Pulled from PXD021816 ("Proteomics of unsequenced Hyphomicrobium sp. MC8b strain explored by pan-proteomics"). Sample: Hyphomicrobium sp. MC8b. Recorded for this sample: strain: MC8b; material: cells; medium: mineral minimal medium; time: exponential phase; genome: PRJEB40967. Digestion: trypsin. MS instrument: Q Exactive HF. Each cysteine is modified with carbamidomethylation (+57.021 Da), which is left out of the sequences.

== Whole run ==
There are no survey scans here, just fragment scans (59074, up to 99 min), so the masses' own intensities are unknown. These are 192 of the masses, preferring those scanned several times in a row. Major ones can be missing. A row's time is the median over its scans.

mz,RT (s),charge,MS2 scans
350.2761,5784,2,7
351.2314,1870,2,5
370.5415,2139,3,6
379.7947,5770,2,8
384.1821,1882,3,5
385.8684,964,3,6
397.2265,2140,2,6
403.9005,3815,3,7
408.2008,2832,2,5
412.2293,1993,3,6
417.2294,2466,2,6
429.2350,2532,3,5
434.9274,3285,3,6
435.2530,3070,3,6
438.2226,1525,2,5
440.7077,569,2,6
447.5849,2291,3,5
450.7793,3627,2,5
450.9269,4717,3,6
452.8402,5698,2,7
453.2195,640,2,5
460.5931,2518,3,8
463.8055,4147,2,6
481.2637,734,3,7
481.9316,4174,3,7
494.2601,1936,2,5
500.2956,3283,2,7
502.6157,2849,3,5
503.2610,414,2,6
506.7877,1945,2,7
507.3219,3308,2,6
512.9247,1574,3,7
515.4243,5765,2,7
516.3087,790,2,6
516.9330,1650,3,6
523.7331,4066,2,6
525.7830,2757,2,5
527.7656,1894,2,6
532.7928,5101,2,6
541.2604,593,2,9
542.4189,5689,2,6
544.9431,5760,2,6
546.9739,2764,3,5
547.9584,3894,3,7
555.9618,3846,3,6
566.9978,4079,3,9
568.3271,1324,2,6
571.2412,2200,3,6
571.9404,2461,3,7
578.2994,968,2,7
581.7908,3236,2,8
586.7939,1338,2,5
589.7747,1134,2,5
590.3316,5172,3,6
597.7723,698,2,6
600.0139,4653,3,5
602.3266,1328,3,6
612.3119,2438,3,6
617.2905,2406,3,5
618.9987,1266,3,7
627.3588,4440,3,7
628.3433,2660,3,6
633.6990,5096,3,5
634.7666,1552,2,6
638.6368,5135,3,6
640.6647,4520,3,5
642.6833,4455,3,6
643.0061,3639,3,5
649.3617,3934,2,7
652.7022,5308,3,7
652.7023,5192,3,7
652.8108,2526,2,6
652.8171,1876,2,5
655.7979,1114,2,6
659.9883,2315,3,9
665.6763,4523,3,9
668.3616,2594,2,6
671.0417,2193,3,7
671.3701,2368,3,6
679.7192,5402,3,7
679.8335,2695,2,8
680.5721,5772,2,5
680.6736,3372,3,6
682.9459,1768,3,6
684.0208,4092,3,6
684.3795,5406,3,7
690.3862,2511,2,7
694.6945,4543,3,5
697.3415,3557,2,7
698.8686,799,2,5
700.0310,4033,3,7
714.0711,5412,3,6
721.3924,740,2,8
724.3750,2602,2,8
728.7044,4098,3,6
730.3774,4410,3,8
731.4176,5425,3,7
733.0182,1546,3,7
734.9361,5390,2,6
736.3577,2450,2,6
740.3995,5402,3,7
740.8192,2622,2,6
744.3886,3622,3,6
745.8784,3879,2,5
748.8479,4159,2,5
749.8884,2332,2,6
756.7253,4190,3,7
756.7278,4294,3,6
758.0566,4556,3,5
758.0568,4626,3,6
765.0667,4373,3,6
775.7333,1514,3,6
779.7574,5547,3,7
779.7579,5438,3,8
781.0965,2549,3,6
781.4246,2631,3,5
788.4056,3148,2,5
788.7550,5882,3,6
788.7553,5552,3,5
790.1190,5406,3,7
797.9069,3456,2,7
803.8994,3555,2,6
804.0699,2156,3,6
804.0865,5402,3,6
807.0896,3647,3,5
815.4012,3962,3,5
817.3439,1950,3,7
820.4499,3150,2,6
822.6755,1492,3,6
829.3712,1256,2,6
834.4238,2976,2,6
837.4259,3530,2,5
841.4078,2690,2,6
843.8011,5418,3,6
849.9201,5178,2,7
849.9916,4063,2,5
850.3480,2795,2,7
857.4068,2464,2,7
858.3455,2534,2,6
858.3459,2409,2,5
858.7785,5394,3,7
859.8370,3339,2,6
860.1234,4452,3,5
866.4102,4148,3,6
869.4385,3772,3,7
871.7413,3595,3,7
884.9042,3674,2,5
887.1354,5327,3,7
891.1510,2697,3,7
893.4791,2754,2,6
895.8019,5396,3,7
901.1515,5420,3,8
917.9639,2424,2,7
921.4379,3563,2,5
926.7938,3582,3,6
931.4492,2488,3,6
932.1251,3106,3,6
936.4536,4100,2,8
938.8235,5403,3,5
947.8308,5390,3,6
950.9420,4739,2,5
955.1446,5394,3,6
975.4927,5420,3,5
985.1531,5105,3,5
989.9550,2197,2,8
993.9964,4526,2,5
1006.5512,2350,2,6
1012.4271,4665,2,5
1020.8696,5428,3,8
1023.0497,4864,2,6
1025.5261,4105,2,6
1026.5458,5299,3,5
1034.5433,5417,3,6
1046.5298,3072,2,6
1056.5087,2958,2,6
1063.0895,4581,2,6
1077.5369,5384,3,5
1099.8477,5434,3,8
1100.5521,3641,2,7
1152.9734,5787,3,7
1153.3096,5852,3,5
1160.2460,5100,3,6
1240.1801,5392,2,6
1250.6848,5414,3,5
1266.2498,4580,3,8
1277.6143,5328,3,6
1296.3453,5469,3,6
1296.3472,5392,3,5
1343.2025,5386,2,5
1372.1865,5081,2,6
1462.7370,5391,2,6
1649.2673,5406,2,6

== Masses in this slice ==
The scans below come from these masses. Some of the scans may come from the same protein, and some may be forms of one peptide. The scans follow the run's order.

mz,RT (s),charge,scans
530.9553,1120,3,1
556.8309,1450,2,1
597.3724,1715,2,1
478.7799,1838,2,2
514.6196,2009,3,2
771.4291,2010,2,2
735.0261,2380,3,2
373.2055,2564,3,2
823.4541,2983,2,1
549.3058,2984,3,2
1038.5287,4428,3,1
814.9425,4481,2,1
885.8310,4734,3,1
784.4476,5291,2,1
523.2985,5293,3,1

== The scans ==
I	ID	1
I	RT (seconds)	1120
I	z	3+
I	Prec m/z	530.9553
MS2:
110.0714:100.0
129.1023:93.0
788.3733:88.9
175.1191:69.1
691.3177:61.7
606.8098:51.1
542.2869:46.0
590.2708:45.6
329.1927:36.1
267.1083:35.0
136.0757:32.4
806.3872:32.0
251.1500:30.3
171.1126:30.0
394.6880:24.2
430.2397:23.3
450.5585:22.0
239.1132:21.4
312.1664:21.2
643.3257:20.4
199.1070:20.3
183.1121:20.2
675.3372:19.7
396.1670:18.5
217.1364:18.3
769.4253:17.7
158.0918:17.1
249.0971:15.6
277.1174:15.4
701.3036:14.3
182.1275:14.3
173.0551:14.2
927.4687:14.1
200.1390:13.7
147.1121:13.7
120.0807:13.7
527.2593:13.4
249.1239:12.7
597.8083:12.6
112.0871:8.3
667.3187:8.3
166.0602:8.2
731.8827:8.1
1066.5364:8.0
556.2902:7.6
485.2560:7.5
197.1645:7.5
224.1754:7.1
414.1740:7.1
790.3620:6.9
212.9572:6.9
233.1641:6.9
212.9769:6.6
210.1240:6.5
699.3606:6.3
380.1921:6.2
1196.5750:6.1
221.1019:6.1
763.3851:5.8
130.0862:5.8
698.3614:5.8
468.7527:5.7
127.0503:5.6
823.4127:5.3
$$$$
Call: KLHEFIYSAGNRR (99%)
Source protein: Peptidyl-dipeptidase Dcp (SAMN04488557_3270, A0A1I7NSJ6, Hyphomicrobium facile)
Peaks accounted for: 175.1191 y1, 823.4127 y7, 468.7527 y8++, 542.2869 y9++, 606.8098 y10++, 675.3372 y11++, 450.5585 y11+++, 731.8827 y12++, 158.0918 y1-NH3, 485.2560 y4-NH3, 556.2902 y5-NH3, 643.3257 y6-NH3, 806.3872 y7-NH3, 1066.5364 y9-NH3, 597.8083 y10-H2O++, 224.1754 b2-H2O, 380.1921 int. LHE, 396.1670 int. HEF-H2O, 414.1740 int. HEF, 527.2593 int. LHEF, 110.0714 immonium H, 112.0871 immonium R-NH3, 120.0807 immonium F, 136.0757 immonium Y

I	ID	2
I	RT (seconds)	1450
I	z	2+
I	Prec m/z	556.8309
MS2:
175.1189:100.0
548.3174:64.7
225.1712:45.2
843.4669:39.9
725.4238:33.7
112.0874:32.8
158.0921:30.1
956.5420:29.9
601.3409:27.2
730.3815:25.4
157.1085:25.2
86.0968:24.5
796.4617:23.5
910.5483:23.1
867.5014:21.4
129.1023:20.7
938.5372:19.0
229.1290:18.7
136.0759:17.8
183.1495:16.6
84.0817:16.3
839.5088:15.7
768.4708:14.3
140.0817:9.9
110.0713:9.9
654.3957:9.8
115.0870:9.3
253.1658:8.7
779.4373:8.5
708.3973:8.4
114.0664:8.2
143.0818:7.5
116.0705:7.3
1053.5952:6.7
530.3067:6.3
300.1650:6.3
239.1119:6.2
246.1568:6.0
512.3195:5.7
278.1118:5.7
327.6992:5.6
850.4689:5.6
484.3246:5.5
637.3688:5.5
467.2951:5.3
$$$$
Call: RILEAAAAAAR (99%)
Source protein: Clp amino terminal domain-containing protein, pathogenicity island component (SAMN04488557_3613, A0A1I7NU56, Hyphomicrobium facile)
Peaks accounted for: 175.1189 y1, 246.1568 y2, 530.3067 y6, 601.3409 y7, 730.3815 y8, 843.4669 y9, 956.5420 y10, 512.3195 b4, 654.3957 b6, 327.6992 b6++, 725.4238 b7, 796.4617 b8, 867.5014 b9, 938.5372 b10, 157.1085 y1-H2O, 158.0921 y1-NH3, 229.1290 y2-NH3, 300.1650 y3-NH3, 253.1658 b2-NH3, 637.3688 b6-NH3, 708.3973 b7-NH3, 779.4373 b8-NH3, 850.4689 b9-NH3, 484.3246 a4, 768.4708 a8, 839.5088 a9, 910.5483 a10, 548.3174 parent-NH3++, 115.0870 int. AA-CO, 143.0818 int. AA, 86.0968 immonium L/I, 112.0874 immonium R-NH3

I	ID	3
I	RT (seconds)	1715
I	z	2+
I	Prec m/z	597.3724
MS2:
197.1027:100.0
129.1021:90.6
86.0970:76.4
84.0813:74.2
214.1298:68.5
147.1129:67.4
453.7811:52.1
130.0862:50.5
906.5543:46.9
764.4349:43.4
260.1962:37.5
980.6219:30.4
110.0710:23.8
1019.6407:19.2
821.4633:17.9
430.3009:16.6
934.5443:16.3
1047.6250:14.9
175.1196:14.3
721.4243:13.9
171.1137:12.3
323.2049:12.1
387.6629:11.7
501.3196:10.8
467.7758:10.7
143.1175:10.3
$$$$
Call: GRPPKIDGLLK (99%)
Source protein: Peptidyl-dipeptidase Dcp (SAMN04488557_3270, A0A1I7NSJ6, Hyphomicrobium facile)
Peaks accounted for: 147.1129 y1, 260.1962 y2, 430.3009 y4, 980.6219 y9, 214.1298 b2, 764.4349 b7, 821.4633 b8, 934.5443 b9, 467.7758 b9++, 1047.6250 b10, 129.1021 y1-H2O, 130.0862 y1-NH3, 197.1027 b2-NH3, 906.5543 a9, 143.1175 int. GL-CO, 171.1137 int. GL, 323.2049 int. PPK, 84.0813 immonium K-NH3, 86.0970 immonium L/I

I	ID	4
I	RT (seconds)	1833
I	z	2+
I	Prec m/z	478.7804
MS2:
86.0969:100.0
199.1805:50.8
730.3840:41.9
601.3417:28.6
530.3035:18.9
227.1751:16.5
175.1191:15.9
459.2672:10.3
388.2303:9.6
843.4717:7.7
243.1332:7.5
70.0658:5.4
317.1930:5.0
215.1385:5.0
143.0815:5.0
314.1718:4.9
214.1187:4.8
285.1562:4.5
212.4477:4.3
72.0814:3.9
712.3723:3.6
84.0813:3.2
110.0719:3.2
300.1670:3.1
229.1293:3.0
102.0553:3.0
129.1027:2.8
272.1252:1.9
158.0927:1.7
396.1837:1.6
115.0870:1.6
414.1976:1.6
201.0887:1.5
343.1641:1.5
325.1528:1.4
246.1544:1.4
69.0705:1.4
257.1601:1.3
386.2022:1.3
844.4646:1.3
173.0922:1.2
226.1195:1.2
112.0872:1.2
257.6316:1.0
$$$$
Against scan 2, the neutral mass is about 156.10 Da lighter. The peaks in common include that scan's y1, y2, y6, y7, y8 and y9.
Call: ILEAAAAAAR (99%)
Source protein: Clp amino terminal domain-containing protein, pathogenicity island component (SAMN04488557_3613, A0A1I7NU56, Hyphomicrobium facile)
Peaks accounted for: 175.1191 y1, 246.1544 y2, 317.1930 y3, 388.2303 y4, 459.2672 y5, 530.3035 y6, 601.3417 y7, 730.3840 y8, 843.4717 y9, 227.1751 b2, 158.0927 y1-NH3, 229.1293 y2-NH3, 300.1670 y3-NH3, 712.3723 y8-H2O, 199.1805 a2, 115.0870 int. AA-CO, 143.0815 int. AA, 173.0922 int. EA-CO, 201.0887 int. EA, 214.1187 int. AAA, 215.1385 int. LE-CO, 243.1332 int. LE, 272.1252 int. EAA, 285.1562 int. AAAA, 314.1718 int. LEA, 343.1641 int. EAAA, 86.0969 immonium L/I, 102.0553 immonium E, 112.0872 immonium R-NH3

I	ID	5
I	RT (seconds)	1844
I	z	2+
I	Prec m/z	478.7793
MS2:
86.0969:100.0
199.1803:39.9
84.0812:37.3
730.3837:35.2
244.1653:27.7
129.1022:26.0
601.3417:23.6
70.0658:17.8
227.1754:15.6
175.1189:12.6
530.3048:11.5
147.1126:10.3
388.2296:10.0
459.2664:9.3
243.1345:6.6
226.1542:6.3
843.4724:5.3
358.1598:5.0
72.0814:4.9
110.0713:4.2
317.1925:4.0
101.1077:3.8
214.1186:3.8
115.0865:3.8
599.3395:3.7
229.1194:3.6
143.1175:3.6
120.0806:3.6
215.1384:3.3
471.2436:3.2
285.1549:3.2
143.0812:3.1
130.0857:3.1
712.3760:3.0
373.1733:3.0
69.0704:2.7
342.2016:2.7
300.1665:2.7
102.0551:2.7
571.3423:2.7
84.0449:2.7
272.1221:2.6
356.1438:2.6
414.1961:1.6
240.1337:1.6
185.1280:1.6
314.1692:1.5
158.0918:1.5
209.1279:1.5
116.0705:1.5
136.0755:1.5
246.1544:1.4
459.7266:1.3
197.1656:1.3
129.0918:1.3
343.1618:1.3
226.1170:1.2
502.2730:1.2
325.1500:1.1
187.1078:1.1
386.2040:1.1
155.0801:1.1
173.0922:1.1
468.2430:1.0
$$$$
Same precursor as scan 4 and at about the same time. The peaks in common include scan 4's y2, y3, y4, y5, y6, y7, y8 and y9.
Call: ILEAAAAAAR (99%)
Source protein: Clp amino terminal domain-containing protein, pathogenicity island component (SAMN04488557_3613, A0A1I7NU56, Hyphomicrobium facile)
Peaks accounted for: 175.1189 y1, 246.1544 y2, 317.1925 y3, 388.2296 y4, 459.2664 y5, 530.3048 y6, 601.3417 y7, 730.3837 y8, 843.4724 y9, 227.1754 b2, 158.0918 y1-NH3, 300.1665 y3-NH3, 712.3760 y8-H2O, 199.1803 a2, 115.0865 int. AA-CO, 143.0812 int. AA, 214.1186 int. AAA, 215.1384 int. LE-CO, 243.1345 int. LE, 272.1221 int. EAA, 285.1549 int. AAAA, 314.1692 int. LEA, 343.1618 int. EAAA, 84.0449 immonium E-H2O, 86.0969 immonium L/I, 102.0551 immonium E

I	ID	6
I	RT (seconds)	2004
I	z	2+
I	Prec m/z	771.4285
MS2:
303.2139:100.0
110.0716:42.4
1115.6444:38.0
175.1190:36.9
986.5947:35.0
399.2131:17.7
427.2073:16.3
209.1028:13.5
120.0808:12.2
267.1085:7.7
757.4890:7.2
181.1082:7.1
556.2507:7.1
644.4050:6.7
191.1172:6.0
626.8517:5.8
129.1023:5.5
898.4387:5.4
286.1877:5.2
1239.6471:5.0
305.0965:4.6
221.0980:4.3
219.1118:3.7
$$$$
Call: FAAHETQILLDKR (99%)
Source protein: Peptidyl-dipeptidase Dcp (SAMN04488557_3270, A0A1I7NSJ6, Hyphomicrobium facile)
Peaks accounted for: 175.1190 y1, 303.2139 y2, 644.4050 y5, 757.4890 y6, 986.5947 y8, 1115.6444 y9, 626.8517 y10++, 219.1118 b2, 427.2073 b4, 556.2507 b5, 898.4387 b8, 1239.6471 b11, 286.1877 y2-NH3, 191.1172 a2, 399.2131 a4, 181.1082 int. AH-CO, 209.1028 int. AH, 267.1085 int. HE, 110.0716 immonium H, 120.0808 immonium F

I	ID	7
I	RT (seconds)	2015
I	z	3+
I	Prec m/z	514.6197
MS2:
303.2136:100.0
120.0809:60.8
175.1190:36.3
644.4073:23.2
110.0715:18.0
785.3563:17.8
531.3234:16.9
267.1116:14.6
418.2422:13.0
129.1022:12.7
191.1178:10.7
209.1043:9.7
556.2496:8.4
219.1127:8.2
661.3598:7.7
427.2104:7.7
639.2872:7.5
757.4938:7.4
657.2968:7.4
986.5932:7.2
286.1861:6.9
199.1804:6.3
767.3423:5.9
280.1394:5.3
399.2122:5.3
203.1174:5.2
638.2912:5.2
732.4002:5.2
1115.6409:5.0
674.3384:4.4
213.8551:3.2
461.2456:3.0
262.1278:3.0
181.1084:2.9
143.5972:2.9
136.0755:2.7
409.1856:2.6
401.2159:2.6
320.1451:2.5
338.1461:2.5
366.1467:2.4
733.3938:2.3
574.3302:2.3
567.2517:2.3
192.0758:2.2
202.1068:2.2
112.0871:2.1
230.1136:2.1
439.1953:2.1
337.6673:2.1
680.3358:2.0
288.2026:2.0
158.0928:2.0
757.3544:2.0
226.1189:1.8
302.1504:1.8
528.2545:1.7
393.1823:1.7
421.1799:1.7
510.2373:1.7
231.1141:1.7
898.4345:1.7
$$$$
The same neutral mass as scan 6, at another charge and at about the same time. Recurring here: scan 6's b5, b8, y1, y2, y5, y6, y8 and y9.
Call: FAAHETQILLDKR (99%)
Source protein: Peptidyl-dipeptidase Dcp (SAMN04488557_3270, A0A1I7NSJ6, Hyphomicrobium facile)
Peaks accounted for: 175.1190 y1, 303.2136 y2, 418.2422 y3, 531.3234 y4, 644.4073 y5, 757.4938 y6, 986.5932 y8, 1115.6409 y9, 219.1127 b2, 427.2104 b4, 556.2496 b5, 657.2968 b6, 785.3563 b7, 393.1823 b7++, 898.4345 b8, 158.0928 y1-NH3, 286.1861 y2-NH3, 143.5972 y2-NH3++, 401.2159 y3-NH3, 639.2872 b6-H2O, 320.1451 b6-H2O++, 767.3423 b7-H2O, 191.1178 a2, 399.2122 a4, 528.2545 a5, 181.1084 int. AH-CO, 209.1043 int. AH, 230.1136 int. TQ, 280.1394 int. AAH, 338.1461 int. AHE, 409.1856 int. AAHE, 439.1953 int. AHET, 110.0715 immonium H, 112.0871 immonium R-NH3, 120.0809 immonium F

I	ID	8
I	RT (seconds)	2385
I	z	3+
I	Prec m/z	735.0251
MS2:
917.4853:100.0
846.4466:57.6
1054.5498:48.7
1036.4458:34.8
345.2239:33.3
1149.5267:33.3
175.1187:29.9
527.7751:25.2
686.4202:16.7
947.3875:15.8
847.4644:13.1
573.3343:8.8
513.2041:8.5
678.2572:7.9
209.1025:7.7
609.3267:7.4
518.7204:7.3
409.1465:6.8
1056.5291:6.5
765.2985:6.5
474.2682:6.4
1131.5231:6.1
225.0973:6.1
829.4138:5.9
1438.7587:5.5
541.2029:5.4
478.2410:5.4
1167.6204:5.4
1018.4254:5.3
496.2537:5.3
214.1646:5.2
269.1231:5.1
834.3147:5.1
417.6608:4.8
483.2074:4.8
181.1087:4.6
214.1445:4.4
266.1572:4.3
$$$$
Call: GGSESHHSSVAIHACLVEGLR (99%)
Source protein: Gamma-glutamyl phosphate reductase (proA, A0A1I7MTP2, Hyphomicrobium facile)
Peaks accounted for: 175.1187 y1, 345.2239 y3, 474.2682 y4, 573.3343 y5, 686.4202 y6, 846.4466 y7, 917.4853 y8, 1054.5498 y9, 527.7751 y9++, 1167.6204 y10, 483.2074 b10++, 1036.4458 b11, 518.7204 b11++, 1149.5267 b12, 829.4138 y7-NH3, 947.3875 b10-H2O, 1018.4254 b11-H2O, 1131.5231 b12-H2O, 181.1087 int. HA-CO, 209.1025 int. HA, 225.0973 int. SH

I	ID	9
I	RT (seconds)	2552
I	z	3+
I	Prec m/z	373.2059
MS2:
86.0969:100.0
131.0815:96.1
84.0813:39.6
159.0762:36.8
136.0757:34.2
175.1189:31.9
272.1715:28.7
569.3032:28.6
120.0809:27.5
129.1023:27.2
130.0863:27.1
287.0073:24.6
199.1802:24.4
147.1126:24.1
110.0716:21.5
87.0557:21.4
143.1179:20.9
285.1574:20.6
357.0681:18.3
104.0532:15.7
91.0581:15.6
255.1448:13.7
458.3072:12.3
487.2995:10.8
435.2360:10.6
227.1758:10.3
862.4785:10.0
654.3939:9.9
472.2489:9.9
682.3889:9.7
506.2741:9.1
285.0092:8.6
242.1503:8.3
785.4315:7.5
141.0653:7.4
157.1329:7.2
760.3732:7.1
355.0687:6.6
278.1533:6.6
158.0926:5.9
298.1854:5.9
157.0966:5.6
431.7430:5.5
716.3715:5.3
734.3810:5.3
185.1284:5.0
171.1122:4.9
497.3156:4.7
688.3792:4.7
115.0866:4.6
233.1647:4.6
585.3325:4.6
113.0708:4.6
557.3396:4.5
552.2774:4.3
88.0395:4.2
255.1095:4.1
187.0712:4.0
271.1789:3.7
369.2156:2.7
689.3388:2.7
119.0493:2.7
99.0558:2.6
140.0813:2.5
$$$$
Call: SAPSLRDLMK (99%)
Source protein: a variant or close relative of Clp amino terminal domain-containing protein, pathogenicity island component (SAMN04488557_3613, A0A1I7NU56, Hyphomicrobium facile)
Peaks accounted for: 147.1126 y1, 278.1533 y2, 862.4785 y7, 431.7430 y7++, 159.0762 b2, 129.1023 y1-H2O, 130.0863 y1-NH3, 141.0653 b2-H2O, 131.0815 a2, 369.2156 int. APSL, 472.2489 int. SLRD, 569.3032 int. PSLRD, 682.3889 int. PSLRDL, 84.0813 immonium K-NH3, 86.0969 immonium L/I, 88.0395 immonium D, 104.0532 immonium M

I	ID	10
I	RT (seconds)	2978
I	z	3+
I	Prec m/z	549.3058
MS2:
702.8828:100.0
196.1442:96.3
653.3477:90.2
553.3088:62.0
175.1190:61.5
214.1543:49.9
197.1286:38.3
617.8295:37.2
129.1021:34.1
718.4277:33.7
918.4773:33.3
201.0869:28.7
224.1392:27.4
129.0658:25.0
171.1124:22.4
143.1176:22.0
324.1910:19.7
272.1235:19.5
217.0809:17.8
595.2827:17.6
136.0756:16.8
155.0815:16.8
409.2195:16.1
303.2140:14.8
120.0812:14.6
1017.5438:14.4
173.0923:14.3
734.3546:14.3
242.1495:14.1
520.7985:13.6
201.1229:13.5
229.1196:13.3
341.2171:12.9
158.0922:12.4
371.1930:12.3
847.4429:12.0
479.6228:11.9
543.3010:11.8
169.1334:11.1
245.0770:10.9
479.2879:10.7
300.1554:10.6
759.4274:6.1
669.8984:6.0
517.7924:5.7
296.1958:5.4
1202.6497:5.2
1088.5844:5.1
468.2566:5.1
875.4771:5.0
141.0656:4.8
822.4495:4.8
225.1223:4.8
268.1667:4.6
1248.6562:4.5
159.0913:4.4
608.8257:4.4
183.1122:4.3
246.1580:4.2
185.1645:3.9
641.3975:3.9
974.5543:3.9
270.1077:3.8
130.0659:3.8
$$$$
Call: QIVAEAVALRGEYAR (99%)
Source protein: Peptidyl-dipeptidase Dcp (SAMN04488557_3270, A0A1I7NSJ6, Hyphomicrobium facile)
Peaks accounted for: 175.1190 y1, 246.1580 y2, 409.2195 y3, 595.2827 y5, 468.2566 y8++, 517.7924 y9++, 553.3088 y10++, 617.8295 y11++, 653.3477 y12++, 702.8828 y13++, 759.4274 y14++, 242.1495 b2, 341.2171 b3, 158.0922 y1-NH3, 734.3546 y6-NH3, 847.4429 y7-NH3, 918.4773 y8-NH3, 1017.5438 y9-NH3, 1088.5844 y10-NH3, 608.8257 y11-H2O++, 224.1392 b2-H2O, 225.1223 b2-NH3, 324.1910 b3-NH3, 214.1543 a2, 543.3010 parent-H2O+++, 143.1176 int. VA-CO, 171.1124 int. VA, 173.0923 int. AE-CO, 201.0869 int. AE, 272.1235 int. AEA, 300.1554 int. VAE, 371.1930 int. VAEA, 136.0756 immonium Y

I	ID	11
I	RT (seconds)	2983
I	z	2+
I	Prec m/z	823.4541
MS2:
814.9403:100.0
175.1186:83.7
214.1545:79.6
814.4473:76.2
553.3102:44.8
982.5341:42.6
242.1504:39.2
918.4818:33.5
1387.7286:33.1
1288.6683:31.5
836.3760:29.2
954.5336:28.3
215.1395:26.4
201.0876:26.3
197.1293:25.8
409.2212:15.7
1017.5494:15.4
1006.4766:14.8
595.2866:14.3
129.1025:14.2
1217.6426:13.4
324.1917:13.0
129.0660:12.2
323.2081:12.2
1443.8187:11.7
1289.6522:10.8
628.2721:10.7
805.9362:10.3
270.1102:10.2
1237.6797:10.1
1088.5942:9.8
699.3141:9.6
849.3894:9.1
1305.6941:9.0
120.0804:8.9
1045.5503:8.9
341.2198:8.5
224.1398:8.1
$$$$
The same neutral mass as scan 10, at another charge and at about the same time. The peaks in common include scan 10's b2, b3, y1, y3, y5 and y10++.
Call: QIVAEAVALRGEYAR (90%)
Source protein: Peptidyl-dipeptidase Dcp (SAMN04488557_3270, A0A1I7NSJ6, Hyphomicrobium facile)
Peaks accounted for: 175.1186 y1, 409.2212 y3, 595.2866 y5, 553.3102 y10++, 1305.6941 y12, 242.1504 b2, 341.2198 b3, 1237.6797 b12, 918.4818 y8-NH3, 1017.5494 y9-NH3, 1088.5942 y10-NH3, 1217.6426 y11-NH3, 1288.6683 y12-NH3, 1387.7286 y13-NH3, 224.1398 b2-H2O, 323.2081 b3-H2O, 324.1917 b3-NH3, 214.1545 a2, 814.4473 parent-H2O++, 814.9403 parent-NH3++, 201.0876 int. AE

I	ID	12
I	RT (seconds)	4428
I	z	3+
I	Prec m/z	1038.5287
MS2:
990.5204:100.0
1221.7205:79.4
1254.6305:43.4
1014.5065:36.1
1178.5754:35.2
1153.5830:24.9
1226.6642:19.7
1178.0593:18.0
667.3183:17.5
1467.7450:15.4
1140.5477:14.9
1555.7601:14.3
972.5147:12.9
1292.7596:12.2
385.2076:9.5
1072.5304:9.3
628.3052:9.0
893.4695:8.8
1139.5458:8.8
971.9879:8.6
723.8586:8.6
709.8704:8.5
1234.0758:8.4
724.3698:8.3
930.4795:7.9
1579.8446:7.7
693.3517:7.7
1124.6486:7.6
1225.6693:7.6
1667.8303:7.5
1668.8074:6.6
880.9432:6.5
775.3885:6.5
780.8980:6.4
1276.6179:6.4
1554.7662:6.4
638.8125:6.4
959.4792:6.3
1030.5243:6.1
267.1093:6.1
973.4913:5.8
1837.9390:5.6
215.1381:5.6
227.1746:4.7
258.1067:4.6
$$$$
Call: TLFHEFGHGLHGLLSNVTYPSISGTSVSR (99%)
Source protein: Peptidyl-dipeptidase Dcp (SAMN04488557_3270, A0A1I7NSJ6, Hyphomicrobium facile)
Peaks accounted for: 693.3517 y7, 893.4695 y9, 990.5204 y10, 1153.5830 y11, 1254.6305 y12, 1467.7450 y14, 1554.7662 y15, 1667.8303 y16, 1837.9390 y18, 215.1381 b2, 628.3052 b5, 1139.5458 b10, 1276.6179 b11, 638.8125 b11++, 667.3183 b12++, 723.8586 b13++, 880.9432 b16++, 930.4795 b17++, 972.5147 y10-H2O, 973.4913 y10-NH3, 971.9879 b18-H2O++, 227.1746 int. LL, 267.1093 int. HE, 385.2076 int. PSIS

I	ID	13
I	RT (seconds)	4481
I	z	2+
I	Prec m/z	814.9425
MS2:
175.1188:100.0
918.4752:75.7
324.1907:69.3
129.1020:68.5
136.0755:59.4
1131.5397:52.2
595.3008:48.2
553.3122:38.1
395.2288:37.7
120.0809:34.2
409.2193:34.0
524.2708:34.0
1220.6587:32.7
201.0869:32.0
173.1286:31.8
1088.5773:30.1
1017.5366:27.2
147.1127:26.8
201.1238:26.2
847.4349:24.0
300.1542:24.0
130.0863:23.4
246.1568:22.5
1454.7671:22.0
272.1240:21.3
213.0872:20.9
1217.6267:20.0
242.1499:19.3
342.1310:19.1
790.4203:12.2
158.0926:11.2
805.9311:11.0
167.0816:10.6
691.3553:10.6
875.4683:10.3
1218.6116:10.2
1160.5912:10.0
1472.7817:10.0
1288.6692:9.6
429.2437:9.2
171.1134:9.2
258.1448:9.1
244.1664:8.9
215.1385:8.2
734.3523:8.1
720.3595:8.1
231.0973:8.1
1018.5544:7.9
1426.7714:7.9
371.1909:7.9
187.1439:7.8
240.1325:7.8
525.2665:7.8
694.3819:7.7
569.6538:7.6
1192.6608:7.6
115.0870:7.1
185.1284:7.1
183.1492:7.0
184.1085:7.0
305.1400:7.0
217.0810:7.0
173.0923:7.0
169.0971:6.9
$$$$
Relative to scan 11, the neutral mass is about 17.02 Da lighter. The peaks in common include that scan's y1, y3 and y10++. Moved by the same mass: that scan's b3 to 324.1907, b12 to 1220.6587.
Call: [-17.0265]-QIVAEAVALRGEYAR (99%)
Source protein: Peptidyl-dipeptidase Dcp (SAMN04488557_3270, A0A1I7NSJ6, Hyphomicrobium facile)
Peaks accounted for: 175.1188 y1, 246.1568 y2, 409.2193 y3, 553.3122 y10++, 324.1907 b3, 395.2288 b4, 524.2708 b5, 595.3008 b6, 694.3819 b7, 1220.6587 b12, 1454.7671 b14, 158.0926 y1-NH3, 734.3523 y6-NH3, 847.4349 y7-NH3, 918.4752 y8-NH3, 1017.5366 y9-NH3, 1088.5773 y10-NH3, 1217.6267 y11-NH3, 1288.6692 y12-NH3, 1192.6608 a12, 1426.7714 a14, 805.9311 parent-H2O++, 171.1134 int. VA, 173.0923 int. AE-CO, 185.1284 int. AL, 201.0869 int. AE, 242.1499 int. AVA, 272.1240 int. AEA, 300.1542 int. VAE, 371.1909 int. VAEA, 136.0755 immonium Y

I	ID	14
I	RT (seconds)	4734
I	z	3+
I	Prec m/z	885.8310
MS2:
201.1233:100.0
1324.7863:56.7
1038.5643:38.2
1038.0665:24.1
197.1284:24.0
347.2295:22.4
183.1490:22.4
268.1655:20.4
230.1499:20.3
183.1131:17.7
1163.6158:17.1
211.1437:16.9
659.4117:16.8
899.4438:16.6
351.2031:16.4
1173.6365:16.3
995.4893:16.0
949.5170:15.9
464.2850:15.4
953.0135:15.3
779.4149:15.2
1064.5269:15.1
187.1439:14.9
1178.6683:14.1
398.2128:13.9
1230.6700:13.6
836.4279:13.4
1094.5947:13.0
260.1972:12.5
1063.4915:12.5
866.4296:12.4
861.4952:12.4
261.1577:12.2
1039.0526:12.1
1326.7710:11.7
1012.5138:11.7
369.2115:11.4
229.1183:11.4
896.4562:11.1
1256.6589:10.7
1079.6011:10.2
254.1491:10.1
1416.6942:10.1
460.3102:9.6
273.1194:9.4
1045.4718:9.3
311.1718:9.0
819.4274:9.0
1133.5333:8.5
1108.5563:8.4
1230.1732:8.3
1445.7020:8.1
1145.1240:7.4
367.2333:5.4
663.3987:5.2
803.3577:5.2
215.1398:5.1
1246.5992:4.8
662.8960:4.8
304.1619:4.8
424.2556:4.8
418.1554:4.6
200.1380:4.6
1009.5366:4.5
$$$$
Call: VPLGTIGIIYESRPNVTADAGALSLK (90%)
Source protein: Gamma-glutamyl phosphate reductase (proA, A0A1I7MTP2, Hyphomicrobium facile)
Peaks accounted for: 260.1972 y2, 347.2295 y3, 460.3102 y4, 659.4117 y7, 896.4562 y17++, 953.0135 y18++, 1009.5366 y19++, 1038.0665 y20++, 1094.5947 y21++, 1145.1240 y22++, 1173.6365 y23++, 1230.1732 y24++, 197.1284 b2, 367.2333 b4, 268.1655 int. PLG, 311.1718 int. PNV, 369.2115 int. PLGT, 1038.5643 y20++ iso1, 1230.6700 y24++ iso1

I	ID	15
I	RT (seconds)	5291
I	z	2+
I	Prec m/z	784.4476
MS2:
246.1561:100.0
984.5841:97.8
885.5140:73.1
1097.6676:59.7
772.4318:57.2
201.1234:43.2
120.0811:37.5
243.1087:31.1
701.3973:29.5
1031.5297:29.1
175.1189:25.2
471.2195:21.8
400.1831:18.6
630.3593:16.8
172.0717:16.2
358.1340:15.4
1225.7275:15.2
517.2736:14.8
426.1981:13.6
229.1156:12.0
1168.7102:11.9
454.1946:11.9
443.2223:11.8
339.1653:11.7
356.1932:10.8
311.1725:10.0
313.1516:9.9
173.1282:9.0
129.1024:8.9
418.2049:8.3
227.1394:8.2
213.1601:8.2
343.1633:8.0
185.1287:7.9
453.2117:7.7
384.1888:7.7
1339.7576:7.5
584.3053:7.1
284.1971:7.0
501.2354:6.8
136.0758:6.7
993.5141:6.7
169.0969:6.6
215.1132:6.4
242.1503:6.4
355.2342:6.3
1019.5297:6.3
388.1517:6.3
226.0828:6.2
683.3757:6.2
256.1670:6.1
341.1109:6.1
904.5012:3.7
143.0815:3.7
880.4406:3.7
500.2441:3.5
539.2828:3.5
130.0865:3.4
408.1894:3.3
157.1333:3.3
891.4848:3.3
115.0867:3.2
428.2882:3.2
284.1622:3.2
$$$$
Call: DINGAIVLAAIVGDAR (99%)
Source protein: Clp amino terminal domain-containing protein, pathogenicity island component (SAMN04488557_3613, A0A1I7NU56, Hyphomicrobium facile)
Peaks accounted for: 175.1189 y1, 246.1561 y2, 418.2049 y4, 517.2736 y5, 630.3593 y6, 701.3973 y7, 772.4318 y8, 885.5140 y9, 984.5841 y10, 1097.6676 y11, 1168.7102 y12, 1225.7275 y13, 1339.7576 y14, 229.1156 b2, 343.1633 b3, 400.1831 b4, 471.2195 b5, 584.3053 b6, 683.3757 b7, 500.2441 y5-NH3, 453.2117 b5-H2O, 454.1946 b5-NH3, 201.1234 a2, 443.2223 a5, 115.0867 int. AA-CO, 143.0815 int. AA, 157.1333 int. AI-CO, 172.0717 int. NG, 185.1287 int. AI, 213.1601 int. IV, 242.1503 int. GAI, 243.1087 int. NGA, 256.1670 int. LAA, 284.1971 int. AIV, 355.2342 int. VLAA, 356.1932 int. INGA

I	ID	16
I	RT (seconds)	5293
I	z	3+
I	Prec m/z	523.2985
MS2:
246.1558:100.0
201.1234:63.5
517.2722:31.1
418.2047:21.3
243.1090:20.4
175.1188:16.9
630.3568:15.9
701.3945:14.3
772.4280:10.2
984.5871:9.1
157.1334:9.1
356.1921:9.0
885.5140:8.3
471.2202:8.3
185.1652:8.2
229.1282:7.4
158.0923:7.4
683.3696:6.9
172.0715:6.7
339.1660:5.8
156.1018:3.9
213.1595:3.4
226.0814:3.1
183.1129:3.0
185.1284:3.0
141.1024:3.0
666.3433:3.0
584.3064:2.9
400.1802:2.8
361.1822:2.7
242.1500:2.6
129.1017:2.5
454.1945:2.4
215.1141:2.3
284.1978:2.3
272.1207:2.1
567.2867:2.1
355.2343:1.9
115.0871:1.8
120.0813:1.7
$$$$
Same neutral mass as scan 15, at another charge and at about the same time. The peaks in common include that scan's y2, y4, y5, y6, y7, y8, y9 and y10.
Call: DINGAIVLAAIVGDAR (99%)
Source protein: Clp amino terminal domain-containing protein, pathogenicity island component (SAMN04488557_3613, A0A1I7NU56, Hyphomicrobium facile)
Peaks accounted for: 175.1188 y1, 246.1558 y2, 361.1822 y3, 418.2047 y4, 517.2722 y5, 630.3568 y6, 701.3945 y7, 772.4280 y8, 885.5140 y9, 984.5871 y10, 400.1802 b4, 471.2202 b5, 584.3064 b6, 683.3696 b7, 158.0923 y1-NH3, 229.1282 y2-NH3, 454.1945 b5-NH3, 666.3433 b7-NH3, 201.1234 a2, 157.1334 int. AI-CO, 172.0715 int. NG, 185.1284 int. AI, 185.1652 int. IV-CO, 213.1595 int. IV, 242.1500 int. GAI, 243.1090 int. NGA, 284.1978 int. AIV, 355.2343 int. VLAA, 356.1921 int. INGA

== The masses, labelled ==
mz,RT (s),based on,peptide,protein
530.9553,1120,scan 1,KLHEFIYSAGNRR,Peptidyl-dipeptidase Dcp (A0A1I7NSJ6)
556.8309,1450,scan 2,RILEAAAAAAR,"Clp amino terminal domain-containing protein, pathogenicity island component (A0A1I7NU56)"
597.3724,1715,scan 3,GRPPKIDGLLK,Peptidyl-dipeptidase Dcp (A0A1I7NSJ6)
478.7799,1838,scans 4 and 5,ILEAAAAAAR,"Clp amino terminal domain-containing protein, pathogenicity island component (A0A1I7NU56)"
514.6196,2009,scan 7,FAAHETQILLDKR,Peptidyl-dipeptidase Dcp (A0A1I7NSJ6)
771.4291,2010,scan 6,FAAHETQILLDKR,Peptidyl-dipeptidase Dcp (A0A1I7NSJ6)
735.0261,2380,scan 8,GGSESHHSSVAIHACLVEGLR,proA
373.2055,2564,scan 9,SAPSLRDLMK,"a variant or close relative of Clp amino terminal domain-containing protein, pathogenicity island component (A0A1I7NU56)"
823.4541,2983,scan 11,QIVAEAVALRGEYAR,Peptidyl-dipeptidase Dcp (A0A1I7NSJ6)
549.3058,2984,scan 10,QIVAEAVALRGEYAR,Peptidyl-dipeptidase Dcp (A0A1I7NSJ6)
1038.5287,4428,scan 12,TLFHEFGHGLHGLLSNVTYPSISGTSVSR,Peptidyl-dipeptidase Dcp (A0A1I7NSJ6)
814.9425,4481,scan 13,[-17.0265]-QIVAEAVALRGEYAR,Peptidyl-dipeptidase Dcp (A0A1I7NSJ6)
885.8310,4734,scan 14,VPLGTIGIIYESRPNVTADAGALSLK,proA
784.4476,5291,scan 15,DINGAIVLAAIVGDAR,"Clp amino terminal domain-containing protein, pathogenicity island component (A0A1I7NU56)"
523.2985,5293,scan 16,DINGAIVLAAIVGDAR,"Clp amino terminal domain-containing protein, pathogenicity island component (A0A1I7NU56)"

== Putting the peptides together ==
- Scans 1, 3, 6, 7, 10, 11, 12 and 13: 5 peptides of Peptidyl-dipeptidase Dcp (SAMN04488557_3270, A0A1I7NSJ6, Hyphomicrobium facile). These scans cover residues 112-124, 273-287, 480-508, 653-665 and 676-686 of its 692 residues.
- Scans 2, 4, 5, 9, 15 and 16: 4 peptides of Clp amino terminal domain-containing protein, pathogenicity island component (SAMN04488557_3613, A0A1I7NU56, Hyphomicrobium facile) or of its close relatives.
- Scans 8 and 14: 2 peptides of Gamma-glutamyl phosphate reductase (proA, A0A1I7MTP2, Hyphomicrobium facile). These scans cover residues 123-148 and 157-177 of its 428 residues.